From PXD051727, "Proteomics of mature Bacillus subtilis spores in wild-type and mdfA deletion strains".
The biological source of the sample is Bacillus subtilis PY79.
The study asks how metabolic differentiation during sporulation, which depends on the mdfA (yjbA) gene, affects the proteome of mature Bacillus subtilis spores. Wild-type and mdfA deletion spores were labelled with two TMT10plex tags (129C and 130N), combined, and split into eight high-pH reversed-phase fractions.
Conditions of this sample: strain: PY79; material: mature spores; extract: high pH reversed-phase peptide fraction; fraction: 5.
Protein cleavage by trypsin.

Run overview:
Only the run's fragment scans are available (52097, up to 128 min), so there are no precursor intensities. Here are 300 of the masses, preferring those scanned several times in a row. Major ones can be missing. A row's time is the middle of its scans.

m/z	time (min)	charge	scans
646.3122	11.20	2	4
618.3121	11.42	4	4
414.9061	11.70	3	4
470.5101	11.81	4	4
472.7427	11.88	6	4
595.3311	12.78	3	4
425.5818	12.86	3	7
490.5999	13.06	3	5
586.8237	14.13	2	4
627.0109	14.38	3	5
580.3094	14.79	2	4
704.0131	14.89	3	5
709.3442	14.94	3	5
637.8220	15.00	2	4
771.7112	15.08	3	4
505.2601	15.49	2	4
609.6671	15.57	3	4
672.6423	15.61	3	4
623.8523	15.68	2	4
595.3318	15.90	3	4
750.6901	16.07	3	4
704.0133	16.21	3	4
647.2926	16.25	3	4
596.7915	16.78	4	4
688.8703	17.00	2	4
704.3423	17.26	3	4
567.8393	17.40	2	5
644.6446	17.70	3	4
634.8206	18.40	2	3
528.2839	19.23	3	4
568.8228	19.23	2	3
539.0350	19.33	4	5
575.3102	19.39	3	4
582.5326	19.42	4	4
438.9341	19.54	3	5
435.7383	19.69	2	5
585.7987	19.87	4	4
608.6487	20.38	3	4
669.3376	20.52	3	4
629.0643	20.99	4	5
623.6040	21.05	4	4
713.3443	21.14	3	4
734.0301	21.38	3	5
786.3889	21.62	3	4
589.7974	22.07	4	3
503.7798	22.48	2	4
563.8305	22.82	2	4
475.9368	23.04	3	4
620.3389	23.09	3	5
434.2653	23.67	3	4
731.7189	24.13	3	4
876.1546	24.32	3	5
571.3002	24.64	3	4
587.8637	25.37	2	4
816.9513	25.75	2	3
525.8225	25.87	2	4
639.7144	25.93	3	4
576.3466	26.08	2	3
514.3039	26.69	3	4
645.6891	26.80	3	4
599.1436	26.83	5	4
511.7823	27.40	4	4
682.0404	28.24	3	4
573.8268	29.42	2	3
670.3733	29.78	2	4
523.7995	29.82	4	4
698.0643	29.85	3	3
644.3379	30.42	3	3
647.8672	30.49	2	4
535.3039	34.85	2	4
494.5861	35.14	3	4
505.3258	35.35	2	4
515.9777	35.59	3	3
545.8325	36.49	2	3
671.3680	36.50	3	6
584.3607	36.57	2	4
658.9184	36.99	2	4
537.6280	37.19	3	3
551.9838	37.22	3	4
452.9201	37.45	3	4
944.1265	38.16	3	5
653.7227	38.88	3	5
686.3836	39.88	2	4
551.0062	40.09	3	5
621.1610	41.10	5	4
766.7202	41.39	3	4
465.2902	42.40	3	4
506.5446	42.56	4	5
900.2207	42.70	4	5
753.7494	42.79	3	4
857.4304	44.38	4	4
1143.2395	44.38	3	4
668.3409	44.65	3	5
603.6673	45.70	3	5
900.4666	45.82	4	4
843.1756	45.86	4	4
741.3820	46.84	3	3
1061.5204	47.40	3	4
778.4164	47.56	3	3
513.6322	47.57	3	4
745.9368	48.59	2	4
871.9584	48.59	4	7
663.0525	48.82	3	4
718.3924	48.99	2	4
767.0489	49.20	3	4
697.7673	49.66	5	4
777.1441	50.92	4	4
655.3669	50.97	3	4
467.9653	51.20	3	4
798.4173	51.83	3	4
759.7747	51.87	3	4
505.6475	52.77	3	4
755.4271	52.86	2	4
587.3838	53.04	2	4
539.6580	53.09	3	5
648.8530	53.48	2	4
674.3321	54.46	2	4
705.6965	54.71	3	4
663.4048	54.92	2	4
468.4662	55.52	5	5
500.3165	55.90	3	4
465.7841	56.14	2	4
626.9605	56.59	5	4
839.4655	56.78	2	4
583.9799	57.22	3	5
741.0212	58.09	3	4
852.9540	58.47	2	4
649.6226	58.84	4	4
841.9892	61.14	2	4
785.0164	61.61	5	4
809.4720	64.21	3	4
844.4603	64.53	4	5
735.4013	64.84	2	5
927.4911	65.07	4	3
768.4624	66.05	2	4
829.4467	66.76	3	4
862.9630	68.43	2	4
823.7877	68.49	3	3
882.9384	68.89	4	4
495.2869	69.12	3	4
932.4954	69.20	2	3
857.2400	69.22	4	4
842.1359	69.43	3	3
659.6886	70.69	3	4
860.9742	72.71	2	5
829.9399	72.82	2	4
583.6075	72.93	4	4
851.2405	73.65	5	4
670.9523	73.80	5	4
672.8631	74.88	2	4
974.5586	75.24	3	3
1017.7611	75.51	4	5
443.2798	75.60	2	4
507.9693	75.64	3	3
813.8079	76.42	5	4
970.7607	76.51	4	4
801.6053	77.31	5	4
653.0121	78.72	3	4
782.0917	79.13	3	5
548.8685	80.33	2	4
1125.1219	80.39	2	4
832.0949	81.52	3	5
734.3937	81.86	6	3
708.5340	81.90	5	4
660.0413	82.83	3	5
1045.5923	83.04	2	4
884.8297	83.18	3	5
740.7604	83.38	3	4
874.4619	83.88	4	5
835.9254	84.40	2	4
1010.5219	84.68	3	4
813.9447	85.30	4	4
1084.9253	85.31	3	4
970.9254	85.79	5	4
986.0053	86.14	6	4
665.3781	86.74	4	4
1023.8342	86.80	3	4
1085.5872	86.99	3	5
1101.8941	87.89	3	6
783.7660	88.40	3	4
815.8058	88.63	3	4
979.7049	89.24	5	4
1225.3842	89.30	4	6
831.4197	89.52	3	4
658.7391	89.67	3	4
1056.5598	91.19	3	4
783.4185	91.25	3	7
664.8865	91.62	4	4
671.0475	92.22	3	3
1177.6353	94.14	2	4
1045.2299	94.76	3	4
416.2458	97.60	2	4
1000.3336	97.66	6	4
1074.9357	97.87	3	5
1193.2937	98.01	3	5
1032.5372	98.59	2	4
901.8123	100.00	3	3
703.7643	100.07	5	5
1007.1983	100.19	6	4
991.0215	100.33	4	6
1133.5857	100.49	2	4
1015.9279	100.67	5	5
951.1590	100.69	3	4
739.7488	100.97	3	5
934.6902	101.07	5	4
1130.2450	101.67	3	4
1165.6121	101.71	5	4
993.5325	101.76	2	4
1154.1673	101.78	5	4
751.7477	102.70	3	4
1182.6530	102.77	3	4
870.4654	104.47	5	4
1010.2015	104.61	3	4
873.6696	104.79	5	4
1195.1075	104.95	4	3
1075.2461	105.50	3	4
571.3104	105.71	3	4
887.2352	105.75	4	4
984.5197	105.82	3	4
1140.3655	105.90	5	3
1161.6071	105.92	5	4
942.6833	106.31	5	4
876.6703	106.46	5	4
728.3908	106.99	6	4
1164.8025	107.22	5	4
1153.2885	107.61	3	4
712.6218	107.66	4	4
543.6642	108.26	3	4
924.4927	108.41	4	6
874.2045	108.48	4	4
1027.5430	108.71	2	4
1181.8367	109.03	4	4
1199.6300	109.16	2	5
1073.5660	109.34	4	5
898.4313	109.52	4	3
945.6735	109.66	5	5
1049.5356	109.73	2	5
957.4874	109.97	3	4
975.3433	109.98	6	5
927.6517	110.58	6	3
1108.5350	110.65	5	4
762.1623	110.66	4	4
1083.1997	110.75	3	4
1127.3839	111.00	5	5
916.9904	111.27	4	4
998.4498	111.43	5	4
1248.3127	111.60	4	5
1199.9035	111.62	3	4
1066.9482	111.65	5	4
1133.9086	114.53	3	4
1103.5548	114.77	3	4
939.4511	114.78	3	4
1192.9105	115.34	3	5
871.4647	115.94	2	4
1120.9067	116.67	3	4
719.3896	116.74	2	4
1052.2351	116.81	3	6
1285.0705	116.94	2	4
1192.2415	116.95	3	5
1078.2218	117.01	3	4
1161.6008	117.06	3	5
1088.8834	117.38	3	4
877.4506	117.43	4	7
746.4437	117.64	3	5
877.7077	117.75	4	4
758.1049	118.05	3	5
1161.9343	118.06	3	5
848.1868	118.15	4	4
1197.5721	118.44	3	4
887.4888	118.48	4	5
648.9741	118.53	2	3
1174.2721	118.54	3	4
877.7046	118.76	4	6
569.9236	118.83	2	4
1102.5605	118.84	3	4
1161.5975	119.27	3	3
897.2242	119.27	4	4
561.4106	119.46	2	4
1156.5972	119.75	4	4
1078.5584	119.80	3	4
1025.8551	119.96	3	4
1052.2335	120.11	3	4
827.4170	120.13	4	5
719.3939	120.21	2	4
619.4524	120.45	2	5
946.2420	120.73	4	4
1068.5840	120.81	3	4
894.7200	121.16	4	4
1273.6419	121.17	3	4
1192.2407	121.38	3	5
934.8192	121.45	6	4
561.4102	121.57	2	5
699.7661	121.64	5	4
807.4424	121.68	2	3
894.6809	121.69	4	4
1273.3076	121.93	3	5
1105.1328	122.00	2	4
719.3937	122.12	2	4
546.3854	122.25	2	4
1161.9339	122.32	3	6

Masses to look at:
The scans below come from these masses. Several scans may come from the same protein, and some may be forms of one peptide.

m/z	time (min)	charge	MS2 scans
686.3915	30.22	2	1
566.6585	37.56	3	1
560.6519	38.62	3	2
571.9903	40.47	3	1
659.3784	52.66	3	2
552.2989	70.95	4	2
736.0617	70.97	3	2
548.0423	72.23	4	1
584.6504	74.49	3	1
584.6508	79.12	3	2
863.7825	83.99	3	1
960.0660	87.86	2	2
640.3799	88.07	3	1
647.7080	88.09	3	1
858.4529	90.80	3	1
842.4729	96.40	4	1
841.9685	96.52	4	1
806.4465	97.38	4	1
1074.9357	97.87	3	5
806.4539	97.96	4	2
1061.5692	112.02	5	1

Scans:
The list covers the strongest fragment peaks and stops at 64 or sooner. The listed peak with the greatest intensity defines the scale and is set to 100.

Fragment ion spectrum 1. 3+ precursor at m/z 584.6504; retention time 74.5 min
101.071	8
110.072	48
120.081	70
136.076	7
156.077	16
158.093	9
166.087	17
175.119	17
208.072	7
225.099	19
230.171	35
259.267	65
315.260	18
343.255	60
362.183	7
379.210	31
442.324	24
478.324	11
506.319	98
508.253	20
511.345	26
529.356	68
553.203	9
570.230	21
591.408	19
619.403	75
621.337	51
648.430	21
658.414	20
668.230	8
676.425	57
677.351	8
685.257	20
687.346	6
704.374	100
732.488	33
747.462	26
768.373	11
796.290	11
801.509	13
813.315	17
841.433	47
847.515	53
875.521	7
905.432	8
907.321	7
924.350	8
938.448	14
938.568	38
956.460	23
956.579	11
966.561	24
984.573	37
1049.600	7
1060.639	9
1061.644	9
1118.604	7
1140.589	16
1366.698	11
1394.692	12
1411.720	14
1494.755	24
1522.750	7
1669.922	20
Potential peptides:
1. [+229.1629]-LYILN[+0.9840]HM[+15.9949]LEGFR (very high, 99%)
Identified fragments: y1 +R 175.119 | y3 +GF 379.210 | y4 +E 508.253 | y5 +L 621.337 | y6 +M[+15.9949] 768.373 | y7 +H 905.432 | b1 +[+229.1629]-L 343.255 | b2 +Y 506.319 | b3 +I 619.403 | b4 +L 732.488 | b5 +N[+0.9840] 847.515 | b6 +H 984.573 | y1-NH3 158.093 | y3-NH3 362.183 | y6-CH4SO 704.374 | y7-CH4SO 841.433 | y8-CH4SO 956.460 | b6-H2O 966.561 | a1 315.260 | a2 478.324 | a3 591.408 | a6 956.579 | imm(H) 110.072 | imm(F) 120.081 | imm(Y) 136.076 | intact tag 230.171

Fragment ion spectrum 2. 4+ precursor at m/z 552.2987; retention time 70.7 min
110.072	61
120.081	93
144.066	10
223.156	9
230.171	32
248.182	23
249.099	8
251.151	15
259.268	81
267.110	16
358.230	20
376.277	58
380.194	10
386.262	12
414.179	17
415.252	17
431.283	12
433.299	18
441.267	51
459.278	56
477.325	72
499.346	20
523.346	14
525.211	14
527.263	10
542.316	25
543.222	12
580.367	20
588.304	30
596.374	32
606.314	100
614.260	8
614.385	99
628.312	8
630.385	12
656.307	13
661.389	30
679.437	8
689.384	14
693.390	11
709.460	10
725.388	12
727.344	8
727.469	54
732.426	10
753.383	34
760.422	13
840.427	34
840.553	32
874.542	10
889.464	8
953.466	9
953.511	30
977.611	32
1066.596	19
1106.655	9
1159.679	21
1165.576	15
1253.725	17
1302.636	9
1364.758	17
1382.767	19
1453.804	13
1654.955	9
Potential peptides:
1. [+229.1629]-QTM[+15.9949]FAEFEHLIHTK[+229.1629] (very high, 99%)
Identified fragments: y1 +K[+229.1629] 376.277 | y2 +T 477.325 | y3 +H 614.385 | y4 +I 727.469 | y5 +L 840.553 | y6 +H 977.611 | y7 +E 1106.655 | y8 +F 1253.725 | y9 +E 1382.767 | y10 +A 1453.804 | b1 +[+229.1629]-Q 358.230 | b2 +T 459.278 | b3 +M[+15.9949] 606.314 | b4 +F 753.383 | b6 +AE 953.466 | y3-H2O 596.374 | y4-H2O 709.460 | y9-H2O 1364.758 | b2-H2O 441.267 | b3-CH4SO 542.316 | b3-H2O 588.304 | b4-CH4SO 689.384 | b5-CH4SO 760.422 | b6-CH4SO 889.464 | b8-CH4SO 1165.576 | b9-CH4SO 1302.636 | a2 431.283 | a4 725.388 | internal-HL-CO 223.156 | internal-EH-H2O 249.099 | internal-HL 251.151 | internal-EH 267.110 | internal-EHL 380.194 | internal-FEH 414.179 | internal-FEHL 527.263 | internal-EFEH 543.222 | imm(H) 110.072 | imm(F) 120.081 | intact tag 230.171

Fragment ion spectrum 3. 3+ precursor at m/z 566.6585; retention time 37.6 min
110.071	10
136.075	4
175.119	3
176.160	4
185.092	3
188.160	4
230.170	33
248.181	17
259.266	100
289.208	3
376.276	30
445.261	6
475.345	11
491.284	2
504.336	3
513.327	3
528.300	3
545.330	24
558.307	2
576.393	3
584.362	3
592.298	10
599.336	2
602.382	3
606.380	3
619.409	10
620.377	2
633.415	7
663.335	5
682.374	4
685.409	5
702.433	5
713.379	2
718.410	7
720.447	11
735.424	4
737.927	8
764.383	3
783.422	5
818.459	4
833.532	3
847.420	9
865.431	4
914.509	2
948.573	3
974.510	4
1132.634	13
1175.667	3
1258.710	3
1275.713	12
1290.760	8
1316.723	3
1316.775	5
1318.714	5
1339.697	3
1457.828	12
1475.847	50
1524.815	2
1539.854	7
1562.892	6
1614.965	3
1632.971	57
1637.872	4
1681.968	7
Potential peptides:
1. [+229.1629]-NTM[+15.9949]ATTLSGTVK[+229.1629] (high, 90%)
Identified fragments: y1 +K[+229.1629] 376.276 | y2 +V 475.345 | y3 +T 576.393 | y4 +G 633.415 | y5 +S 720.447 | y6 +L 833.532 | b2 +[+229.1629]-NT 445.261 | b3 +M[+15.9949] 592.298 | b4 +A 663.335 | b5 +T 764.383 | b6 +T 865.431 | y5-H2O 702.433 | b3-CH4SO 528.300 | b4-CH4SO 599.336 | b6-H2O 847.420 | intact tag 230.170

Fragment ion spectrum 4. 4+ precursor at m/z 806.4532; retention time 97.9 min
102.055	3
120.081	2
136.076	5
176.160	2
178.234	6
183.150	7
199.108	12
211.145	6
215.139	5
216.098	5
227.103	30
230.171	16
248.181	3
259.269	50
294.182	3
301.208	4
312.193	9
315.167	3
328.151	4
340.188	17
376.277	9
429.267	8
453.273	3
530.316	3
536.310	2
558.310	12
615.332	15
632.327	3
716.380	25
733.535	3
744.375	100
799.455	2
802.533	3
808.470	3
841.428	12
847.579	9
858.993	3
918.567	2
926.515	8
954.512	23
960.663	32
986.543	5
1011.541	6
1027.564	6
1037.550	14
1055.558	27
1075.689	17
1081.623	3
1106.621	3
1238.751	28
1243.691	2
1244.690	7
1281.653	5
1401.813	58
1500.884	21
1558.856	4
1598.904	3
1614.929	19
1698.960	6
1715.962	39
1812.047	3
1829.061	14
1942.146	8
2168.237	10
Potential peptides:
1. [+229.1629]-AQEGEPLTPELLTNVYYDLNK[+229.1629]K[+229.1629] (very high, 99%)
Identified fragments: y1 +K[+229.1629] 376.277 | y2 +K[+229.1629] 733.535 | y3 +N 847.579 | y4 +L 960.663 | y5 +D 1075.689 | y6 +Y 1238.751 | y7 +Y 1401.813 | y8 +V 1500.884 | y9 +N 1614.929 | y11 +LT 1829.061 | y12 +L 1942.146 | y14 +PE 2168.237 | b1 +[+229.1629]-A 301.208 | b2 +Q 429.267 | b3 +E 558.310 | b4 +G 615.332 | b5 +E 744.375 | b6 +P 841.428 | b7 +L 954.512 | b8 +T 1055.558 | b10 +PE 1281.653 | y9-NH3 2+ 799.455 | y10-NH3 1698.960 | y11-NH3 1812.047 | b8-H2O 1037.550 | a3 530.316 | a5 716.380 | a7 926.515 | a8 1027.564 | internal-PL-CO 183.150 | internal-TP 199.108 | internal-PL 211.145 | internal-LT 215.139 | internal-TN 216.098 | internal-EP 227.103 | internal-PLT-H2O 294.182 | internal-PLT 312.193 | internal-TNV 315.167 | internal-TPE 328.151 | internal-EPL 340.188 | internal-PELL 453.273 | imm(E) 102.055 | imm(Y) 136.076 | intact tag 230.171

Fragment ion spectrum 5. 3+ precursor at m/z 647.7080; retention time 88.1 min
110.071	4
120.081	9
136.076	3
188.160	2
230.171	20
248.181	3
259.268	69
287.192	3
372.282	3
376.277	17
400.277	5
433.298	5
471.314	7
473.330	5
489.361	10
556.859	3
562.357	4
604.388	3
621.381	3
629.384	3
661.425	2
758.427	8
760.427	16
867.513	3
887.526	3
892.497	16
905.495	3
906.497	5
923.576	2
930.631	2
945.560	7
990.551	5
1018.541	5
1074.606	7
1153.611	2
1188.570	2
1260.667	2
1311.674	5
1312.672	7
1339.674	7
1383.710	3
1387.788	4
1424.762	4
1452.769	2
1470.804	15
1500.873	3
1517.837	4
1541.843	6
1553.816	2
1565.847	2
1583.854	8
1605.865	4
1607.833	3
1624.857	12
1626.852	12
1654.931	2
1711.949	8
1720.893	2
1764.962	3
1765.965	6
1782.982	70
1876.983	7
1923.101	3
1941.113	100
Potential peptides:
1. [+229.1629]-GLAPLGEEYASILK[+229.1629] plus a sodium ion in place of a proton (+21.982 Da), site not determined (high, 90%)
Identified fragments: y1 +K[+229.1629] 376.277 | y2 +L 489.361 | y6 923.576 | y7 +E[+21.9819] 1074.606 | y9 +GE 1260.667 | y11 +PL 1470.804 | y12 +A 1541.843 | y13 +L 1654.931 | b1 +[+229.1629]-G 287.192 | b2 +L 400.277 | b3 +A 471.314 | b7 867.513 | b8 +E[+21.9819] 1018.541 | b11 +YAS 1339.674 | b12 +I 1452.769 | b13 +L 1565.847 | a2 372.282 | a8 990.551 | a11 1311.674 | a12 1424.762 | prec 1941.113 | imm(Y) 136.076 | intact tag 230.171 | a11 M+1 1312.672

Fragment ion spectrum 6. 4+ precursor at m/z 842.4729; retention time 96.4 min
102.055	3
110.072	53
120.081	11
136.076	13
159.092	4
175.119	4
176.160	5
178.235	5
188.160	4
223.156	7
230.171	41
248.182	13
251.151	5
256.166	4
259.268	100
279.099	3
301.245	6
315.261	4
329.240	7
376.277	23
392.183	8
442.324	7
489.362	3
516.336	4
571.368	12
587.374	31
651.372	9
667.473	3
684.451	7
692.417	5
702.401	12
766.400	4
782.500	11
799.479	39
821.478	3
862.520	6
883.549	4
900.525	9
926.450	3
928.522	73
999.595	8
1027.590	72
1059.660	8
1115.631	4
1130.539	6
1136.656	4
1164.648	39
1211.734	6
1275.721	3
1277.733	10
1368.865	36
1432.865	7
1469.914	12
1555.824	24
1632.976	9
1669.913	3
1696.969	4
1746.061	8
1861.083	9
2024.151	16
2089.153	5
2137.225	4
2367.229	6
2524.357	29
Potential peptides:
1. [+229.1629]-VLELDEVHIYDLYTPLVK[+229.1629]DAGM[+15.9949]K[+229.1629] selected as M+2 (very high, 99%)
Identified fragments: y1 +K[+229.1629] 376.277 | y4 +AGM[+15.9949] 651.372 | y5 +D 766.400 | y9 1432.865 | y11 +YT 1696.969 | b1 +[+229.1629]-V 329.240 | b2 +L 442.324 | b3 +E 571.368 | b4 +L 684.451 | b5 +D 799.479 | b6 +E 928.522 | b7 +V 1027.590 | b8 +H 1164.648 | b9 +I 1277.733 | b11 +YD 1555.824 | y3-CH4SO 516.336 | y4-CH4SO 587.374 | y5-CH4SO 702.401 | y6-CH4SO 1059.660 | y9-CH4SO 1368.865 | y10-CH4SO 1469.914 | y11-CH4SO 1632.976 | y12-CH4SO 1746.061 | y13-CH4SO 1861.083 | y14-CH4SO 2024.151 | y15-CH4SO 2137.225 | a1 301.245 | a6 900.525 | a7 999.595 | a8 1136.656 | internal-HI-CO 223.156 | internal-HI 251.151 | internal-YD 279.099 | internal-IYD 392.183 | internal-PLVK[+229.1629] 667.473 | internal-PLVK[+229.1629]D 782.500 | imm(E) 102.055 | imm(H) 110.072 | imm(Y) 136.076 | intact tag 230.171

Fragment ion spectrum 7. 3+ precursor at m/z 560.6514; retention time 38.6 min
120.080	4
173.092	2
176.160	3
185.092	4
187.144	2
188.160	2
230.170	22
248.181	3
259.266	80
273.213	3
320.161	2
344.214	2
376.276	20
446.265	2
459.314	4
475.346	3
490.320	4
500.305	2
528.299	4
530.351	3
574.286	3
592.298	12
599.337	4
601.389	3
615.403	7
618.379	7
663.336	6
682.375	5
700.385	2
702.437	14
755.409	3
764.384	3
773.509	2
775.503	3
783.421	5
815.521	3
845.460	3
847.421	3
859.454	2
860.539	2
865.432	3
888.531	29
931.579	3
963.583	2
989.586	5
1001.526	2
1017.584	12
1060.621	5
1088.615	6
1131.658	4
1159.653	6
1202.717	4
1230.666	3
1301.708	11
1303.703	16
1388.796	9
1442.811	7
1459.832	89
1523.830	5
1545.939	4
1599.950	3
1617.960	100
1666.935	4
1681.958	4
Potential peptides:
1. [+229.1629]-NTM[+15.9949]ATTLSGT[-18.0106]VK[+229.1629] (very low, 35%)
Identified fragments: y1 +K[+229.1629] 376.276 | y2 +V 475.346 | y4 +GT[-18.0106] 615.403 | y5 +S 702.437 | y6 +L 815.521 | b1 +[+229.1629]-N 344.214 | b3 +TM[+15.9949] 592.298 | b4 +A 663.336 | b5 +T 764.384 | b6 +T 865.432 | y8-H2O 2+ 500.305 | b3-CH4SO 528.299 | b3-H2O 574.286 | b4-CH4SO 599.337 | b5-CH4SO 700.385 | b6-H2O 847.421 | intact tag 230.170

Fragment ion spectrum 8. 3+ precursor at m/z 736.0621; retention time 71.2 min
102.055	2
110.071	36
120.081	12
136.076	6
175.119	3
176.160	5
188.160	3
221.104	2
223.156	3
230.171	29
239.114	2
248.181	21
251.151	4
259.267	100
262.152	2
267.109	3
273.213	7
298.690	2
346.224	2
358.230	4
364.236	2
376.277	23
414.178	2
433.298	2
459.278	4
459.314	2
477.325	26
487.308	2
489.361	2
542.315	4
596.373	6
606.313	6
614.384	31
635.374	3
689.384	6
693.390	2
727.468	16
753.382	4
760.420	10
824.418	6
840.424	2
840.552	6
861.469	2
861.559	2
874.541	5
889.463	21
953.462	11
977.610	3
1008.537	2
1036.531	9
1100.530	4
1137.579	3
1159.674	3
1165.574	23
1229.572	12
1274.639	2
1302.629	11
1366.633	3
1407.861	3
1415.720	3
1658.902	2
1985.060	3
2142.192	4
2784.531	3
The same neutral mass as scan 2, in a different charge state and at about the same time. Recurring here: that scan's b4, b6, y1, y2, y3, y4, y5 and y6.
Potential peptides:
1. [+229.1629]-QTM[+15.9949]FAEFEHLIHTK[+229.1629] (very high, 99%)
Identified fragments: y1 +K[+229.1629] 376.277 | y2 +T 477.325 | y3 +H 614.384 | y4 +I 727.468 | y4 2+ 364.236 | y5 +L 840.552 | y6 +H 977.610 | b1 +[+229.1629]-Q 358.230 | b2 +T 459.278 | b3 +M[+15.9949] 606.313 | b4 +F 753.382 | b5 +A 824.418 | b6 +E 953.462 | b7 +F 1100.530 | b8 +E 1229.572 | b9 +H 1366.633 | y2-H2O 459.314 | y3-H2O 596.373 | y3-H2O 2+ 298.690 | b3-CH4SO 542.315 | b4-CH4SO 689.384 | b5-CH4SO 760.420 | b6-CH4SO 889.463 | b7-CH4SO 1036.531 | b8-CH4SO 1165.574 | b9-CH4SO 1302.629 | b10-CH4SO 1415.720 | internal-FEH 414.178 | imm(E) 102.055 | imm(H) 110.071 | imm(F) 120.081 | intact tag 230.171

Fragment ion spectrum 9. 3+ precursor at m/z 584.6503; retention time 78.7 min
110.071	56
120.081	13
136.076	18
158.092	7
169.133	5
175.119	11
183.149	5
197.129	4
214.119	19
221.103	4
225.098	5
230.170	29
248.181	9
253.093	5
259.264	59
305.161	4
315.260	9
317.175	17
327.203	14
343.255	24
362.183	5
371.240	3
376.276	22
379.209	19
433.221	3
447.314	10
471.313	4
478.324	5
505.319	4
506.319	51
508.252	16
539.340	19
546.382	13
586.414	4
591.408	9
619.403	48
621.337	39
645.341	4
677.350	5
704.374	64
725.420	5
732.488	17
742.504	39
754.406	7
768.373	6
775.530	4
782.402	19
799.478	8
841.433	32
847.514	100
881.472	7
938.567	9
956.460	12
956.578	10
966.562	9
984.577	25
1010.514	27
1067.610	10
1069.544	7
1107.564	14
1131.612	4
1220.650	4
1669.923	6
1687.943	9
The same precursor as scan 1, but 4 min later. Shared peaks include that scan's b4, b5, b6, y1, y3, y4, y5 and y6.
Potential peptides:
1. [+229.1629]-LYILN[+0.9840]HM[+15.9949]LEGFR (very high, 99%)
Identified fragments: y1 +R 175.119 | y3 +GF 379.209 | y4 +E 508.252 | y5 +L 621.337 | y6 +M[+15.9949] 768.373 | b1 +[+229.1629]-L 343.255 | b2 +Y 506.319 | b3 +I 619.403 | b4 +L 732.488 | b5 +N[+0.9840] 847.514 | b6 +H 984.577 | b7 +M[+15.9949] 1131.612 | y1-NH3 158.092 | y2-NH3 305.161 | y3-NH3 362.183 | y6-CH4SO 704.374 | y7-CH4SO 841.433 | y8-CH4SO 956.460 | y9-CH4SO 1069.544 | b6-H2O 966.562 | b7-CH4SO 1067.610 | a1 315.260 | a2 478.324 | a3 591.408 | a6 956.578 | internal-N[+0.9840]H-CO 225.098 | internal-N[+0.9840]H 253.093 | imm(H) 110.071 | imm(F) 120.081 | imm(Y) 136.076 | intact tag 230.170

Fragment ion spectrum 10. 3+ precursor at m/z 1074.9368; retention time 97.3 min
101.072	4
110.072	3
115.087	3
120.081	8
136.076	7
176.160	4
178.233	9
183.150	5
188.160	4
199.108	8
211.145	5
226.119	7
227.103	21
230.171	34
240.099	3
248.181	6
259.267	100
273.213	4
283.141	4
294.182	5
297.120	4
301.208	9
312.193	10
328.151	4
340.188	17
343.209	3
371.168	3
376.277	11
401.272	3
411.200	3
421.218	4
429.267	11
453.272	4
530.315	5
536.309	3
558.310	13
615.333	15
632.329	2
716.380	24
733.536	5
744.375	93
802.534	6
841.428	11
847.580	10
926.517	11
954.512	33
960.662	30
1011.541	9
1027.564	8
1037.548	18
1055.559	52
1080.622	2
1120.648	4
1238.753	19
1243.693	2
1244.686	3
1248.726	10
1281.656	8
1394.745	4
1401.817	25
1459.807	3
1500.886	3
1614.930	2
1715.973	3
The same neutral mass as scan 4, in a different charge state. Recurring here: that scan's y1, y2, y3, y4, y6, y7, y8 and y9.
Potential peptides:
1. [+229.1629]-AQEGEPLTPELLTNVYYDLNK[+229.1629]K[+229.1629] (very high, 99%)
Identified fragments: y1 +K[+229.1629] 376.277 | y2 +K[+229.1629] 733.536 | y3 +N 847.580 | y4 +L 960.662 | y6 +YD 1238.753 | y7 +Y 1401.817 | y8 +V 1500.886 | y9 +N 1614.930 | y10 +T 1715.973 | b1 +[+229.1629]-A 301.208 | b2 +Q 429.267 | b3 +E 558.310 | b4 +G 615.333 | b5 +E 744.375 | b6 +P 841.428 | b7 +L 954.512 | b8 +T 1055.559 | b10 +PE 1281.656 | b11 +L 1394.745 | b8-H2O 1037.548 | a1 273.213 | a2 401.272 | a3 530.315 | a5 716.380 | a7 926.517 | a8 1027.564 | internal-PL-CO 183.150 | internal-TP 199.108 | internal-PL 211.145 | internal-EP 227.103 | internal-PLT-H2O 294.182 | internal-PLT 312.193 | internal-TPE 328.151 | internal-EPL 340.188 | internal-PELL 453.272 | imm(Q) 101.072 | imm(Y) 136.076 | intact tag 230.171

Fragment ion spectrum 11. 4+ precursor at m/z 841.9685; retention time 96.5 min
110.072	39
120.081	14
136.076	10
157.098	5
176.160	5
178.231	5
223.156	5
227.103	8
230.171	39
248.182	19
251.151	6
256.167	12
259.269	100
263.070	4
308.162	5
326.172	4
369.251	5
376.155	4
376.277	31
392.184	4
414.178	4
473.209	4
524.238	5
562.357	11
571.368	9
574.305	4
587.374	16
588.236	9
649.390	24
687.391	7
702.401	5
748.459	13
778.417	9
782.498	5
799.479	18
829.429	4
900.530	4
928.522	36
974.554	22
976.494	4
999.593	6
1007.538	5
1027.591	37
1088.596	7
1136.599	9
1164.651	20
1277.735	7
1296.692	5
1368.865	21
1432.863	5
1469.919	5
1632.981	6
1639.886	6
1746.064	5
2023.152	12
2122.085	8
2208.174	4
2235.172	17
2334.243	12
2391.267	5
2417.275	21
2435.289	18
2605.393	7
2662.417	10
Potential peptides:
1. [+229.1629]-VLELDEVHIYDLYTPLVK[+229.1629]DAGM[+15.9949]K[+229.1629] (high, 90%)
Identified fragments: y1 +K[+229.1629] 376.277 | y9 1432.863 | b3 +[+229.1629]-VLE 571.368 | b5 +LD 799.479 | b6 +E 928.522 | b7 +V 1027.591 | b8 +H 1164.651 | b9 +I 1277.735 | b11 2+ +YD 778.417 | y4-CH4SO 587.374 | y5-CH4SO 702.401 | y9-CH4SO 1368.865 | y10-CH4SO 1469.919 | y11-CH4SO 1632.981 | y12-CH4SO 1746.064 | a6 900.530 | a7 999.593 | internal-IYD 392.184 | internal-PLVK[+229.1629]D 782.498 | imm(H) 110.072 | imm(Y) 136.076 | intact tag 230.171

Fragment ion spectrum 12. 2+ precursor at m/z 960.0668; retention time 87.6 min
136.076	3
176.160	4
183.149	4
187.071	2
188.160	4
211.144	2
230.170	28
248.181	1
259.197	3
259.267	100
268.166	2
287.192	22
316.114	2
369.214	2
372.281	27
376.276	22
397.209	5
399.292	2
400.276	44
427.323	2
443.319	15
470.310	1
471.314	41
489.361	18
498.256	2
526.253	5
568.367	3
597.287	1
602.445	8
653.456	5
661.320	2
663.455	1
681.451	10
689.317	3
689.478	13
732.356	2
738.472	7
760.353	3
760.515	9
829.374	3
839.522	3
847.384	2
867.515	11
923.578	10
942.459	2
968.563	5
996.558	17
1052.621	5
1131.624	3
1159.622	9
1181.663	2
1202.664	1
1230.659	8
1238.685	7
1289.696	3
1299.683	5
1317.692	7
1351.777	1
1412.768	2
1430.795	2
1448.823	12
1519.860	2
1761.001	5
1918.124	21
Against scan 5, this peptide measures about 21.98 Da lighter. Recurring here: scan 5's b1, b2, b3, b7, y1, y2 and y6. Moved by the same mass: that scan's b8 to 996.558, b11 to 1317.692, y7 to 1052.621, y9 to 1238.685, y11 to 1448.823.
Potential peptides:
1. [+229.1629]-GLAPLGEEYASILK[+229.1629] (very high, 99%)
Identified fragments: y1 +K[+229.1629] 376.276 | y2 +L 489.361 | y3 +I 602.445 | y4 +S 689.478 | y5 +A 760.515 | y6 +Y 923.578 | y7 +E 1052.621 | y8 +E 1181.663 | y9 +G 1238.685 | y10 +L 1351.777 | y11 +P 1448.823 | y12 +A 1519.860 | b1 +[+229.1629]-G 287.192 | b2 +L 400.276 | b3 +A 471.314 | b4 +P 568.367 | b5 +L 681.451 | b6 +G 738.472 | b7 +E 867.515 | b8 +E 996.558 | b9 +Y 1159.622 | b10 +A 1230.659 | b11 +S 1317.692 | b11-H2O 1299.683 | b12-H2O 1412.768 | a1 259.197 | a2 372.281 | a3 443.319 | a5 653.456 | a7 839.522 | a8 968.563 | a9 1131.624 | a10 1202.664 | a11 1289.696 | internal-PL-CO 183.149 | internal-GE 187.071 | internal-PL 211.144 | internal-PLG 268.166 | internal-GEE 316.114 | internal-PLGE 397.209 | internal-PLGEE 526.253 | internal-PLGEEY 689.317 | imm(Y) 136.076 | intact tag 230.170

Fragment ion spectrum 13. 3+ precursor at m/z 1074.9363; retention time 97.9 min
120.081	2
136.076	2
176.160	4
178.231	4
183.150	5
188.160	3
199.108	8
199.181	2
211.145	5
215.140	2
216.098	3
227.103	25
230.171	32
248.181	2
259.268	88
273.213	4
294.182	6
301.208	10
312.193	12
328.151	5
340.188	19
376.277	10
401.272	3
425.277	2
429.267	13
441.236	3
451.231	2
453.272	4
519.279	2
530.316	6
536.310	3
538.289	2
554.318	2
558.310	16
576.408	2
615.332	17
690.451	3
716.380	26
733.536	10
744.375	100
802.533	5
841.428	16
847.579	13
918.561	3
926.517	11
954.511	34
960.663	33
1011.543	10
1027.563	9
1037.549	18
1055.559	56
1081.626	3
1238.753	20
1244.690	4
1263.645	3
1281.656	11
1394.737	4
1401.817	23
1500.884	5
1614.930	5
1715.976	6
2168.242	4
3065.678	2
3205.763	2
Same precursor as scan 10. Shared peaks include scan 10's y2, y3, y4, y6, y7, y8, y9 and y10.
Potential peptides:
1. [+229.1629]-AQEGEPLTPELLTNVYYDLNK[+229.1629]K[+229.1629] (very high, 99%)
Identified fragments: y1 +K[+229.1629] 376.277 | y2 +K[+229.1629] 733.536 | y3 +N 847.579 | y4 +L 960.663 | y6 +YD 1238.753 | y7 +Y 1401.817 | y8 +V 1500.884 | y9 +N 1614.930 | y10 +T 1715.976 | y14 2168.242 | b1 +[+229.1629]-A 301.208 | b2 +Q 429.267 | b3 +E 558.310 | b4 +G 615.332 | b5 +E 744.375 | b6 +P 841.428 | b7 +L 954.511 | b8 +T 1055.559 | b10 +PE 1281.656 | b11 +L 1394.737 | b8-H2O 1037.549 | b10-H2O 1263.645 | a1 273.213 | a2 401.272 | a3 530.316 | a5 716.380 | a7 926.517 | a8 1027.563 | internal-PL-CO 183.150 | internal-TP 199.108 | internal-PL 211.145 | internal-LT 215.140 | internal-TN 216.098 | internal-EP 227.103 | internal-PLT-H2O 294.182 | internal-PLT 312.193 | internal-TPE 328.151 | internal-EPL 340.188 | internal-EPLT 441.236 | internal-PELL 453.272 | internal-PLTPE 538.289 | internal-PELLT 554.318 | imm(Y) 136.076 | intact tag 230.171

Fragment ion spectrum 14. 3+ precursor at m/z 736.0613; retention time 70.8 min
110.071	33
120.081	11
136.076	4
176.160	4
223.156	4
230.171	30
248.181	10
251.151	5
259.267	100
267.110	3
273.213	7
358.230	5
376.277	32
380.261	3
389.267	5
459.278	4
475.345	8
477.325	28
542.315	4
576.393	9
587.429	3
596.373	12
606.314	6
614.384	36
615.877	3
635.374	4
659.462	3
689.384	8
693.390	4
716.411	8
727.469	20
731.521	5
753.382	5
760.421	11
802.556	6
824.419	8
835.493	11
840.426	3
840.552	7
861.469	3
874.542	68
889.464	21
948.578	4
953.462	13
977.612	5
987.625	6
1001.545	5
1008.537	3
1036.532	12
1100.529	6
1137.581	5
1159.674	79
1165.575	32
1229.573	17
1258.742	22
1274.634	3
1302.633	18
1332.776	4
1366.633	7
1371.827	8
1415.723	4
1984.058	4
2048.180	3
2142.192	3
Same precursor as scan 8 and at about the same time. Recurring here: scan 8's b8, b9, y1, y2, y3, y4, y5 and y6.
Potential peptides:
1. [+229.1629]-QTM[+15.9949]FAEFEHLIHTK[+229.1629] (very high, 99%)
Identified fragments: y1 +K[+229.1629] 376.277 | y2 +T 477.325 | y3 +H 614.384 | y4 +I 727.469 | y5 +L 840.552 | y6 +H 977.612 | b1 +[+229.1629]-Q 358.230 | b2 +T 459.278 | b3 +M[+15.9949] 606.314 | b4 +F 753.382 | b5 +A 824.419 | b6 +E 953.462 | b7 +F 1100.529 | b8 +E 1229.573 | b9 +H 1366.633 | y3-H2O 596.373 | b3-CH4SO 542.315 | b4-CH4SO 689.384 | b5-CH4SO 760.421 | b6-CH4SO 889.464 | b7-CH4SO 1036.532 | b8-CH4SO 1165.575 | b9-CH4SO 1302.633 | b10-CH4SO 1415.723 | imm(H) 110.071 | imm(F) 120.081 | intact tag 230.171

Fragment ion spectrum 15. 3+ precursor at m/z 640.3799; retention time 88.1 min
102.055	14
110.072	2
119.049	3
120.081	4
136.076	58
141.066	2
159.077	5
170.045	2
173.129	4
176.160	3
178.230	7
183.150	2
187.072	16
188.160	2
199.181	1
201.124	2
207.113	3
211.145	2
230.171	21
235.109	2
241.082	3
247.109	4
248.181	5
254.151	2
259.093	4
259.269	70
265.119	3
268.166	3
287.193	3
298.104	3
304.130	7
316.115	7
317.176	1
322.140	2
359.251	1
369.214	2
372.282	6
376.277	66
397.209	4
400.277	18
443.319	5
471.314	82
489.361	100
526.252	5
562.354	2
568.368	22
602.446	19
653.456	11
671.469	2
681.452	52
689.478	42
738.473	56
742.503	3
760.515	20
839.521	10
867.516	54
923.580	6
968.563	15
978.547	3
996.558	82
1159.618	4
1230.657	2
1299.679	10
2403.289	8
The same neutral mass as scan 12, in a different charge state and at about the same time. The peaks in common include that scan's b9, b10, y1, y2, y3, y4, y5 and y6.
Potential peptides:
1. [+229.1629]-GLAPLGEEYASILK[+229.1629] (very high, 99%)
Identified fragments: y1 +K[+229.1629] 376.277 | y2 +L 489.361 | y3 +I 602.446 | y4 +S 689.478 | y5 +A 760.515 | y6 +Y 923.580 | b1 +[+229.1629]-G 287.193 | b2 +L 400.277 | b3 +A 471.314 | b4 +P 568.368 | b5 +L 681.452 | b6 +G 738.473 | b7 +E 867.516 | b8 +E 996.558 | b9 +Y 1159.618 | b10 +A 1230.657 | y1-NH3 359.251 | y4-H2O 671.469 | y5-H2O 742.503 | b8-H2O 978.547 | b11-H2O 1299.679 | a2 372.282 | a3 443.319 | a5 653.456 | a7 839.521 | a8 968.563 | internal-AS-H2O 141.066 | internal-AS 159.077 | internal-SI-CO 173.129 | internal-PL-CO 183.150 | internal-GE 187.072 | internal-SI 201.124 | internal-YA-CO 207.113 | internal-PL 211.145 | internal-YA 235.109 | internal-EE-H2O 241.082 | internal-EE 259.093 | internal-PLG 268.166 | internal-GEE-H2O 298.104 | internal-YAS-H2O 304.130 | internal-GEE 316.115 | internal-YAS 322.140 | internal-PLGE 397.209 | internal-PLGEE 526.252 | imm(E) 102.055 | imm(Y) 136.076 | intact tag 230.171

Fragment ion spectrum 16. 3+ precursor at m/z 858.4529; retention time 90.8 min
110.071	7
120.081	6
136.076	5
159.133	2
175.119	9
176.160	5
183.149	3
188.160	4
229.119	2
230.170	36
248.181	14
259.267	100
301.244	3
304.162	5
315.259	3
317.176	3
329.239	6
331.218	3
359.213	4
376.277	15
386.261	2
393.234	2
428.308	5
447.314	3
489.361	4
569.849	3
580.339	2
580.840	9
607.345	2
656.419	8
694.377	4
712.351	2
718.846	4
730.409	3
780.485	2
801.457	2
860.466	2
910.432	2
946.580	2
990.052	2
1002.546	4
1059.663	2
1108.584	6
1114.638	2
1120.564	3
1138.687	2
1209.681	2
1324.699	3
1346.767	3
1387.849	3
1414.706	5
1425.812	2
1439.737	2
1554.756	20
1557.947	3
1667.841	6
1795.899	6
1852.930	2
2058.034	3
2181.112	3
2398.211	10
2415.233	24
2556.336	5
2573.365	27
Potential peptides:
1. [+229.1629]-YFGDGMVIDK[+229.1629]EIGLEWSR (high, 90%)
Identified fragments: y1 +R 175.119 | y7 860.466 | y9 +K[+229.1629]E 1346.767 | y17 2181.112 | b1 +[+229.1629]-Y 393.234 | b4 +FGD 712.351 | prec 2573.365 | imm(F) 120.081 | imm(Y) 136.076 | intact tag 230.170

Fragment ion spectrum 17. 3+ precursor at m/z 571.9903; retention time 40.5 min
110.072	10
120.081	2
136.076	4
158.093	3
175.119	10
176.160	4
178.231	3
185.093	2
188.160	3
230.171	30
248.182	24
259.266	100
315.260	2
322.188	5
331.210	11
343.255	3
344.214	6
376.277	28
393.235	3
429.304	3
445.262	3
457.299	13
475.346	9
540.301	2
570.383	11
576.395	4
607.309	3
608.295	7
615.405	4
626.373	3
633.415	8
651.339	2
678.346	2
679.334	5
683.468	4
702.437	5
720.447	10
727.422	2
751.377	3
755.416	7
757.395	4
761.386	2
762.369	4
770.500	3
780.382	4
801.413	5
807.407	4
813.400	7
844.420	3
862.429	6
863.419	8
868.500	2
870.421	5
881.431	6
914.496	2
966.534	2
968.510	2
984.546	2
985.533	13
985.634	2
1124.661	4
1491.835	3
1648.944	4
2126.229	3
Relative to scan 3, this peptide measures about 16.00 Da heavier. Shared peaks include that scan's b2, y1, y2, y3, y4 and y5. Moved by the same mass: that scan's b3 to 608.295, b4 to 679.334, b5 to 780.382, b6 to 881.431.
Potential peptides:
1. [+229.1629]-NTM[+31.9898]ATTLSGTVK[+229.1629] (high, 90%)
Identified fragments: y1 +K[+229.1629] 376.277 | y2 +V 475.346 | y3 +T 576.395 | y4 +G 633.415 | y5 +S 720.447 | b1 +[+229.1629]-N 344.214 | b2 +T 445.262 | b3 +M[+31.9898] 608.295 | b4 +A 679.334 | b5 +T 780.382 | b6 +T 881.431 | y4-H2O 615.405 | y5-H2O 702.437 | b5-H2O 762.369 | b6-H2O 863.419 | a4 651.339 | intact tag 230.171

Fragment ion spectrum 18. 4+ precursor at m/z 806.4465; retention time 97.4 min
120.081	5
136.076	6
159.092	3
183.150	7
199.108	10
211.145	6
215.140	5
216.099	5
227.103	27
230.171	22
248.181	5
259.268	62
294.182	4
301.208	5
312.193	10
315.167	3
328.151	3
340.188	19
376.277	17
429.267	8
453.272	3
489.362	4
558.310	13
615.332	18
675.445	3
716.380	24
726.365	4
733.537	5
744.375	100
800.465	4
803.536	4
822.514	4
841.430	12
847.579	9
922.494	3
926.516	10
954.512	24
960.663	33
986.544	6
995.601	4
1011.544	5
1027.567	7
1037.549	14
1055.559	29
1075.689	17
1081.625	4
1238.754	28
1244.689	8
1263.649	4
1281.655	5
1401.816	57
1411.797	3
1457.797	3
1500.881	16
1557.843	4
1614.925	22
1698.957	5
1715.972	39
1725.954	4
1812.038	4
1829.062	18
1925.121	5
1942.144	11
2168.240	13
The same precursor as scan 4. The peaks in common include that scan's y5, y6, y7, y8, y9, y11, y12 and y14.
Potential peptides:
1. [+229.1629]-AQEGEPLTPELLTNVYYDLNK[+229.1629]K[+229.1629] (high, 90%)
Identified fragments: y1 +K[+229.1629] 376.277 | y2 +K[+229.1629] 733.537 | y3 +N 847.579 | y4 +L 960.663 | y5 +D 1075.689 | y6 +Y 1238.754 | y7 +Y 1401.816 | y8 +V 1500.881 | y9 +N 1614.925 | y10 +T 1715.972 | y11 +L 1829.062 | y12 +L 1942.144 | y14 +PE 2168.240 | b1 +[+229.1629]-A 301.208 | b2 +Q 429.267 | b3 +E 558.310 | b4 +G 615.332 | b5 +E 744.375 | b6 +P 841.430 | b7 +L 954.512 | b8 +T 1055.559 | b10 +PE 1281.655 | y10-NH3 1698.957 | y11-NH3 1812.038 | y12-NH3 1925.121 | b5-H2O 726.365 | b8-H2O 1037.549 | b10-H2O 1263.649 | a5 716.380 | a7 926.516 | a8 1027.567 | internal-PL-CO 183.150 | internal-TP 199.108 | internal-PL 211.145 | internal-LT 215.140 | internal-TN 216.099 | internal-EP 227.103 | internal-PLT-H2O 294.182 | internal-PLT 312.193 | internal-TNV 315.167 | internal-TPE 328.151 | internal-EPL 340.188 | internal-PELL 453.272 | imm(Y) 136.076 | intact tag 230.171

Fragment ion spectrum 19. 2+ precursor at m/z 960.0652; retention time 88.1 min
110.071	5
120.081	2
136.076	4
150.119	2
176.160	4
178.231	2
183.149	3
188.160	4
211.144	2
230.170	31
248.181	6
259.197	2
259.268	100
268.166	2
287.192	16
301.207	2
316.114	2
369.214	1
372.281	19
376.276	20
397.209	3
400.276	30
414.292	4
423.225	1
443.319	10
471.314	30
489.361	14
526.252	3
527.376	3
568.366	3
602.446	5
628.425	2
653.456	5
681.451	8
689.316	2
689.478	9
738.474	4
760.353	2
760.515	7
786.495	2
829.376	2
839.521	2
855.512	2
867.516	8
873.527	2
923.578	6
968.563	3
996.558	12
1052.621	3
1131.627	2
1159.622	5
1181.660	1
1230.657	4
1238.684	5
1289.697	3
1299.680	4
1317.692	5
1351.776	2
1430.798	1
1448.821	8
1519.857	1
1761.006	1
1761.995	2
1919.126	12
Same neutral mass as scan 15, in a different charge state and at about the same time. Shared peaks include that scan's b9, b10, y1, y2, y3, y4, y5 and y6.
Potential peptides:
1. [+229.1629]-GLAPLGEEYASILK[+229.1629] (very high, 99%)
Identified fragments: y1 +K[+229.1629] 376.276 | y2 +L 489.361 | y3 +I 602.446 | y4 +S 689.478 | y5 +A 760.515 | y6 +Y 923.578 | y7 +E 1052.621 | y8 +E 1181.660 | y9 +G 1238.684 | y10 +L 1351.776 | y11 +P 1448.821 | y12 +A 1519.857 | b1 +[+229.1629]-G 287.192 | b2 +L 400.276 | b3 +A 471.314 | b4 +P 568.366 | b5 +L 681.451 | b6 +G 738.474 | b7 +E 867.516 | b8 +E 996.558 | b9 +Y 1159.622 | b10 +A 1230.657 | b11 +S 1317.692 | b11-H2O 1299.680 | a1 259.197 | a2 372.281 | a3 443.319 | a5 653.456 | a7 839.521 | a8 968.563 | a9 1131.627 | a11 1289.697 | prec 1919.126 | internal-PL-CO 183.149 | internal-PL 211.144 | internal-PLG 268.166 | internal-GEE 316.114 | internal-PLGE 397.209 | internal-PLGEE 526.252 | internal-PLGEEY 689.316 | imm(Y) 136.076 | intact tag 230.170

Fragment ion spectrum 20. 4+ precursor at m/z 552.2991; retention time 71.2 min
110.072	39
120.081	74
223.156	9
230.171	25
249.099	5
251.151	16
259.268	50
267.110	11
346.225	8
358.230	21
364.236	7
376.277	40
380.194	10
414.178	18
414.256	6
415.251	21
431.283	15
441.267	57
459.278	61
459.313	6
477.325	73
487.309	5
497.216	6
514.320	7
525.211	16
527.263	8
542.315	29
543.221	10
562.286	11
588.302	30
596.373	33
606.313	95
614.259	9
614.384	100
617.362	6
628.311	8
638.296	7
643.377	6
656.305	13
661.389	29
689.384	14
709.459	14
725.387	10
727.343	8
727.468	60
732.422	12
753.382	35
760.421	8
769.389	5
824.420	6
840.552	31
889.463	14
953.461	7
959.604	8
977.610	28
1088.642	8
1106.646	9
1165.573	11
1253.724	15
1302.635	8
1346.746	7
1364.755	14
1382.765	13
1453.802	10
The same precursor as scan 2. Recurring here: that scan's y3, y4, y5, y6, y7, y8, y9 and y10.
Potential peptides:
1. [+229.1629]-QTM[+15.9949]FAEFEHLIHTK[+229.1629] (very high, 99%)
Identified fragments: y1 +K[+229.1629] 376.277 | y2 +T 477.325 | y3 +H 614.384 | y4 +I 727.468 | y4 2+ 364.236 | y5 +L 840.552 | y6 +H 977.610 | y7 +E 1106.646 | y8 +F 1253.724 | y9 +E 1382.765 | y10 +A 1453.802 | b1 +[+229.1629]-Q 358.230 | b2 +T 459.278 | b3 +M[+15.9949] 606.313 | b4 +F 753.382 | b5 +A 824.420 | b6 +E 953.461 | y2-H2O 459.313 | y3-H2O 596.373 | y4-H2O 709.459 | y6-H2O 959.604 | y7-H2O 1088.642 | y9-H2O 1364.755 | b2-H2O 441.267 | b3-CH4SO 542.315 | b3-H2O 588.302 | b4-CH4SO 689.384 | b5-CH4SO 760.421 | b6-CH4SO 889.463 | b8-CH4SO 1165.573 | b9-CH4SO 1302.635 | a2 431.283 | a4 725.387 | internal-HL-CO 223.156 | internal-EH-H2O 249.099 | internal-HL 251.151 | internal-EH 267.110 | internal-EHL 380.194 | internal-FEH 414.178 | internal-FEHL 527.263 | internal-EFEH 543.221 | imm(H) 110.072 | imm(F) 120.081 | intact tag 230.171

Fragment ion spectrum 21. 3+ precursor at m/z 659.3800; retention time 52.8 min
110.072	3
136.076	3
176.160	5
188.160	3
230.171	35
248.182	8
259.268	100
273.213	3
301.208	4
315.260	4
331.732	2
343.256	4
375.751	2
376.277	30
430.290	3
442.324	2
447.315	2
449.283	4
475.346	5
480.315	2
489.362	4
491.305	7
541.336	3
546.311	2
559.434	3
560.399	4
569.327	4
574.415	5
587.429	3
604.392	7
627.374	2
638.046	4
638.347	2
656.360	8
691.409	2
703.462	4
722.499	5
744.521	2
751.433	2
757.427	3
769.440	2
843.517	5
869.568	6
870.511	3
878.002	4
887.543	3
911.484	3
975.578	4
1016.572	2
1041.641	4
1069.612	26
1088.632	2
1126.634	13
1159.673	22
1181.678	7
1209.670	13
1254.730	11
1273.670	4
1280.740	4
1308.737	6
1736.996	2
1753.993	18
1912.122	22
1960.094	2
Potential peptides:
1. [+229.1629]-K[+229.1629]YFGDGM[+15.9949]VIDK[+229.1629] (high, 90%)
Identified fragments: y1 +K[+229.1629] 376.277 | y2 +D 491.305 | y3 +I 604.392 | y4 +V 703.462 | b1 +[+229.1629]-K[+229.1629] 587.429 | b2 2+ +Y 375.751 | b3 2+ +F 449.283 | b5 +GD 1069.612 | b6 +G 1126.634 | b7 +M[+15.9949] 1273.670 | y6-CH4SO 843.517 | b7-CH4SO 1209.670 | b8-CH4SO 1308.737 | a1 559.434 | a2 722.499 | a3 869.568 | prec-CH4SO 3+ 638.046 | imm(Y) 136.076 | intact tag 230.171
Looks chimeric with: [+229.1629]-LSPTELAK[+229.1629], 2+, precursor 658.91. Ions: b2 430.290 | y2 447.315 | y3 560.399 | b5 757.427 | b6 870.511 | y6 887.543

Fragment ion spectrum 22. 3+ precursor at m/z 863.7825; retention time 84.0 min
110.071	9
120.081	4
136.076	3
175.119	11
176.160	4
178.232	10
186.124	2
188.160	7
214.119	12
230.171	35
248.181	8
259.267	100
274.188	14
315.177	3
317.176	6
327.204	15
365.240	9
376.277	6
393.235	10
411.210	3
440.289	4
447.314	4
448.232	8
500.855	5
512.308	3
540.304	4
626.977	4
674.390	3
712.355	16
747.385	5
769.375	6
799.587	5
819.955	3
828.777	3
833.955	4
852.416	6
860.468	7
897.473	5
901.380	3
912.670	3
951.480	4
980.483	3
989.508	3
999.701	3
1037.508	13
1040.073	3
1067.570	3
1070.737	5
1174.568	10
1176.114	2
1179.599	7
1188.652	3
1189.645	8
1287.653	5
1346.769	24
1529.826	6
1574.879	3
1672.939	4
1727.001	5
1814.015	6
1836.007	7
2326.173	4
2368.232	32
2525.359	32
Compared with scan 16, this peptide measures about 15.99 Da heavier. The peaks in common include scan 16's b1, b4, y1, y7 and y9.
Potential peptides:
1. [+229.1629]-YFGDGM[+15.9949]VIDK[+229.1629]EIGLEWSR (very high, 99%)
Identified fragments: y1 +R 175.119 | y3 +WS 448.232 | y6 +GLE 747.385 | y7 +I 860.468 | y8 +E 989.508 | y9 +K[+229.1629] 1346.769 | y11 +ID 1574.879 | b1 +[+229.1629]-Y 393.235 | b2 +F 540.304 | b4 +GD 712.355 | b5 +G 769.375 | y14-CH4SO 1814.015 | b6-CH4SO 852.416 | b7-CH4SO 951.480 | b9-CH4SO 1179.599 | b13-CH4SO 1836.007 | a1 365.240 | a2 512.308 | imm(F) 120.081 | imm(Y) 136.076 | intact tag 230.171

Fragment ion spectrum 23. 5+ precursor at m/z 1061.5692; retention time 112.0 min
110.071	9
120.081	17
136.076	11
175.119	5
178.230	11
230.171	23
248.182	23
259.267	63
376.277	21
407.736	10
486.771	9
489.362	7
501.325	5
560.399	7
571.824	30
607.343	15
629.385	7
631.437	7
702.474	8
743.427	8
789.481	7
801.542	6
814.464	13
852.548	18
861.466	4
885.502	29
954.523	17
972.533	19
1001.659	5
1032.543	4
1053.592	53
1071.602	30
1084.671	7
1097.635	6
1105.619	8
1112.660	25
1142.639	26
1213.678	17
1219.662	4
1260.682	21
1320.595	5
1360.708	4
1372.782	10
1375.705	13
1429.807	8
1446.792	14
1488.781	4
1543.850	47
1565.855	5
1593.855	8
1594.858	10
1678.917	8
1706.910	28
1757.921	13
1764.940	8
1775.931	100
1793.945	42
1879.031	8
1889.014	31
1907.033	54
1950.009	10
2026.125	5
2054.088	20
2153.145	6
Potential peptides:
1. [+229.1629]-K[+229.1629]HQPYPYGNYSIFVAEVASTTNEALLGEYLLN[+0.9840]NLEDEK[+229.1629]QR selected as M+1 (high, 85%)
Identified fragments: y1 +R 175.119 | y4 +EK[+229.1629]Q 789.481 | y8 1260.682 | y9 +N[+0.9840] 1375.705 | y10 +L 1488.781 | y12 +YL 1764.940 | y15 2+ +LGE 1032.543 | b3 +[+229.1629]-K[+229.1629]HQ 852.548 | b5 +PY 1112.660 | b7 +PY 1372.782 | b8 +G 1429.807 | b9 +N 1543.850 | b10 +Y 1706.910 | b11 +S 1793.945 | b12 +I 1907.033 | b13 +F 2054.088 | b14 +V 2153.145 | b11-H2O 1775.931 | b12-H2O 1889.014 | a5 1084.671 | a10 1678.917 | a12 1879.031 | imm(H) 110.071 | imm(F) 120.081 | imm(Y) 136.076 | intact tag 230.171

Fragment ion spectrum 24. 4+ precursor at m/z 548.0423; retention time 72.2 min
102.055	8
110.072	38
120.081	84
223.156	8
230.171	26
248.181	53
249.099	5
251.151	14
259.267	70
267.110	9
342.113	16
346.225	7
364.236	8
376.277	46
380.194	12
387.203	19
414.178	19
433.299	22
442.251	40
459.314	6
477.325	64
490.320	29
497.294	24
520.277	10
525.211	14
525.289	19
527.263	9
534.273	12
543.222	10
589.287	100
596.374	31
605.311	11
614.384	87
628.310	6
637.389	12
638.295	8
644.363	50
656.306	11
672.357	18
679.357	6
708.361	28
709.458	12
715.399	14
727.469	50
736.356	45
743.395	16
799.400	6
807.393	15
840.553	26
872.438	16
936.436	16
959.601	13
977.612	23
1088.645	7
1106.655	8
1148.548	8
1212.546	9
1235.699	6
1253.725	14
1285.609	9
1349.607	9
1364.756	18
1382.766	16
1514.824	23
Against scan 14, the neutral mass is about 17.02 Da lighter. Shared peaks include that scan's y1, y2, y3, y4, y5 and y6. Shifted by that mass: scan 14's b2 to 442.251, b3 to 589.287, b4 to 736.356, b5 to 807.393, b6 to 936.436.
Potential peptides:
1. [+229.1629]-Q[-17.0265]TM[+15.9949]FAEFEHLIHTK[+229.1629] (moderate, 75%)
Identified fragments: y1 +K[+229.1629] 376.277 | y2 +T 477.325 | y3 +H 614.384 | y4 +I 727.469 | y4 2+ 364.236 | y5 +L 840.553 | y6 +H 977.612 | y7 +E 1106.655 | y8 +F 1253.725 | y9 +E 1382.766 | b2 +[+229.1629]-Q[-17.0265]T 442.251 | b3 +M[+15.9949] 589.287 | b4 +F 736.356 | b5 +A 807.393 | b6 +E 936.436 | b8 +FE 1212.546 | b9 +H 1349.607 | y2-H2O 459.314 | y3-H2O 596.374 | y4-H2O 709.458 | y6-H2O 959.601 | y7-H2O 1088.645 | y9-H2O 1364.756 | b3-CH4SO 525.289 | b4-CH4SO 672.357 | b5-CH4SO 743.395 | b6-CH4SO 872.438 | b8-CH4SO 1148.548 | b9-CH4SO 1285.609 | a4 708.361 | internal-HL-CO 223.156 | internal-EH-H2O 249.099 | internal-HL 251.151 | internal-EH 267.110 | internal-EHL 380.194 | internal-FEH 414.178 | internal-FEHL 527.263 | internal-EFEH 543.222 | imm(E) 102.055 | imm(H) 110.072 | imm(F) 120.081 | intact tag 230.171

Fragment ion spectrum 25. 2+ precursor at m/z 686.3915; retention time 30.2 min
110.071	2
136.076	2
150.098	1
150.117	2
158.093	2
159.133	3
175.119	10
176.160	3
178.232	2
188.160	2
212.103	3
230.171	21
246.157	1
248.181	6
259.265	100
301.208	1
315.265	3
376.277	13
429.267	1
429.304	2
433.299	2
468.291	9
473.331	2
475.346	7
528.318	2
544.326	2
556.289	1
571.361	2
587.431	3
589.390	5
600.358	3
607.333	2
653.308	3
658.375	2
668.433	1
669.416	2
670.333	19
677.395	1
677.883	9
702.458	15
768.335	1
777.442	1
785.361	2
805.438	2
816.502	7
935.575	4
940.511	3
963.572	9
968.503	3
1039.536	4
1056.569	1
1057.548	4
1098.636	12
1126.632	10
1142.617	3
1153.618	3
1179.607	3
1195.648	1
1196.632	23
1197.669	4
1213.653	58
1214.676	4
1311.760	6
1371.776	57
Potential peptides:
1. [+229.1629]-K[+229.1629]DNFYAR (very high, 99%)
Identified fragments: y1 +R 175.119 | y2 +A 246.157 | y4 +FY 556.289 | y5 +N 670.333 | y6 +D 785.361 | b1 +[+229.1629]-K[+229.1629] 587.431 | b2 +D 702.458 | b3 +N 816.502 | b4 +F 963.572 | b5 +Y 1126.632 | b6 +A 1197.669 | y1-NH3 158.093 | y5-NH3 653.308 | y6-NH3 768.335 | a4 935.575 | a5 1098.636 | prec-H2O 2+ 677.395 | prec-NH3 2+ 677.883 | prec 1371.776 | imm(Y) 136.076 | intact tag 230.171

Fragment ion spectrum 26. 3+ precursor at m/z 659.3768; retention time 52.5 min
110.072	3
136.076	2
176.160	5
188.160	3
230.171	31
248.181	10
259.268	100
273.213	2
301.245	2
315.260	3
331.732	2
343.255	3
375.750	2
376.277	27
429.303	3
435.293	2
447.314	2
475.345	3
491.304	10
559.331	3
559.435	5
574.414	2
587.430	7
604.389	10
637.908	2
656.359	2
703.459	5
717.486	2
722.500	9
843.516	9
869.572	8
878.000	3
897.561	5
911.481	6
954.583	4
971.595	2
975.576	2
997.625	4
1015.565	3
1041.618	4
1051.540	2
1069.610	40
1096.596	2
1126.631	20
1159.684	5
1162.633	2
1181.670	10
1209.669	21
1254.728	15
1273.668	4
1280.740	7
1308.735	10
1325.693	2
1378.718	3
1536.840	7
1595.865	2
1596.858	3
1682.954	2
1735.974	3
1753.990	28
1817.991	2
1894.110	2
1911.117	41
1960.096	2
Same precursor as scan 21 and at about the same time. The peaks in common include that scan's b2 2+, b5, b6, b7, y1, y2, y3 and y4.
Potential peptides:
1. [+229.1629]-K[+229.1629]YFGDGM[+15.9949]VIDK[+229.1629] (very high, 99%)
Identified fragments: y1 +K[+229.1629] 376.277 | y2 +D 491.304 | y3 +I 604.389 | y4 +V 703.459 | b1 +[+229.1629]-K[+229.1629] 587.430 | b2 2+ +Y 375.750 | b3 +F 897.561 | b4 +G 954.583 | b5 +D 1069.610 | b6 +G 1126.631 | b7 +M[+15.9949] 1273.668 | y6-CH4SO 843.516 | y8-CH4SO 1015.565 | y9-CH4SO 1162.633 | y10-CH4SO 1325.693 | b7-CH4SO 1209.669 | b8-CH4SO 1308.735 | a1 559.435 | a2 722.500 | a3 869.572 | a5 1041.618 | imm(Y) 136.076 | intact tag 230.171

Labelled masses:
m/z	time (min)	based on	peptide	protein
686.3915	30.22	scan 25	[+229.1629]-K[+229.1629]DNFYAR	pepF
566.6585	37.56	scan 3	[+229.1629]-NTM[+15.9949]ATTLSGTVK[+229.1629]	pepF
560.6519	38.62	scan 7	[+229.1629]-NTM[+15.9949]ATTLSGT[-18.0106]VK[+229.1629] (only a guess)	pepF, if the peptide is right
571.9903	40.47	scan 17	[+229.1629]-NTM[+31.9898]ATTLSGTVK[+229.1629]	pepF
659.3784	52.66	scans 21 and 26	[+229.1629]-K[+229.1629]YFGDGM[+15.9949]VIDK[+229.1629]	pepF
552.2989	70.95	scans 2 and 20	[+229.1629]-QTM[+15.9949]FAEFEHLIHTK[+229.1629]	pepF
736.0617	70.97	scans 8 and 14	[+229.1629]-QTM[+15.9949]FAEFEHLIHTK[+229.1629]	pepF
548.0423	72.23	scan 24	[+229.1629]-Q[-17.0265]TM[+15.9949]FAEFEHLIHTK[+229.1629] (uncertain)	pepF, if the peptide is right
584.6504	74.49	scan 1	[+229.1629]-LYILN[+0.9840]HM[+15.9949]LEGFR	pepF
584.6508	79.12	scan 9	[+229.1629]-LYILN[+0.9840]HM[+15.9949]LEGFR	pepF
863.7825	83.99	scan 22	[+229.1629]-YFGDGM[+15.9949]VIDK[+229.1629]EIGLEWSR	pepF
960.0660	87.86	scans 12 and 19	[+229.1629]-GLAPLGEEYASILK[+229.1629]	pepF
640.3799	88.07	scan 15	[+229.1629]-GLAPLGEEYASILK[+229.1629]	pepF
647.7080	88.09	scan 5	[+229.1629]-GLAPLGEEYASILK[+229.1629] and a sodium ion in place of a proton (+21.982 Da), position not fixed by the fragments	pepF
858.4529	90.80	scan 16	[+229.1629]-YFGDGMVIDK[+229.1629]EIGLEWSR	pepF
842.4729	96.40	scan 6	[+229.1629]-VLELDEVHIYDLYTPLVK[+229.1629]DAGM[+15.9949]K[+229.1629] selected as M+2	pepF
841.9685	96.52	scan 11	[+229.1629]-VLELDEVHIYDLYTPLVK[+229.1629]DAGM[+15.9949]K[+229.1629]	pepF
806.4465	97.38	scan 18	[+229.1629]-AQEGEPLTPELLTNVYYDLNK[+229.1629]K[+229.1629]	pepF
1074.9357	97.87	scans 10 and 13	[+229.1629]-AQEGEPLTPELLTNVYYDLNK[+229.1629]K[+229.1629]	pepF
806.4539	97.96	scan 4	[+229.1629]-AQEGEPLTPELLTNVYYDLNK[+229.1629]K[+229.1629]	pepF
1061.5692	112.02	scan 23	[+229.1629]-K[+229.1629]HQPYPYGNYSIFVAEVASTTNEALLGEYLLN[+0.9840]NLEDEK[+229.1629]QR selected as M+1	pepF

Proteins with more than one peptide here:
- Scans 1, 2, 3, 4, 5, 6, 8, 9, 10, 11, 12, 13, 14, 15, 16, 17, 18, 19, 20, 21, 22, 23, 25 and 26: 10 peptides of Oligopeptidase PepF (pepF, O31605). These scans cover residues 296-314, 360-382, 395-408, 469-520 and 526-579 of its 670 residues. Scans 7 and 24 may belong here too.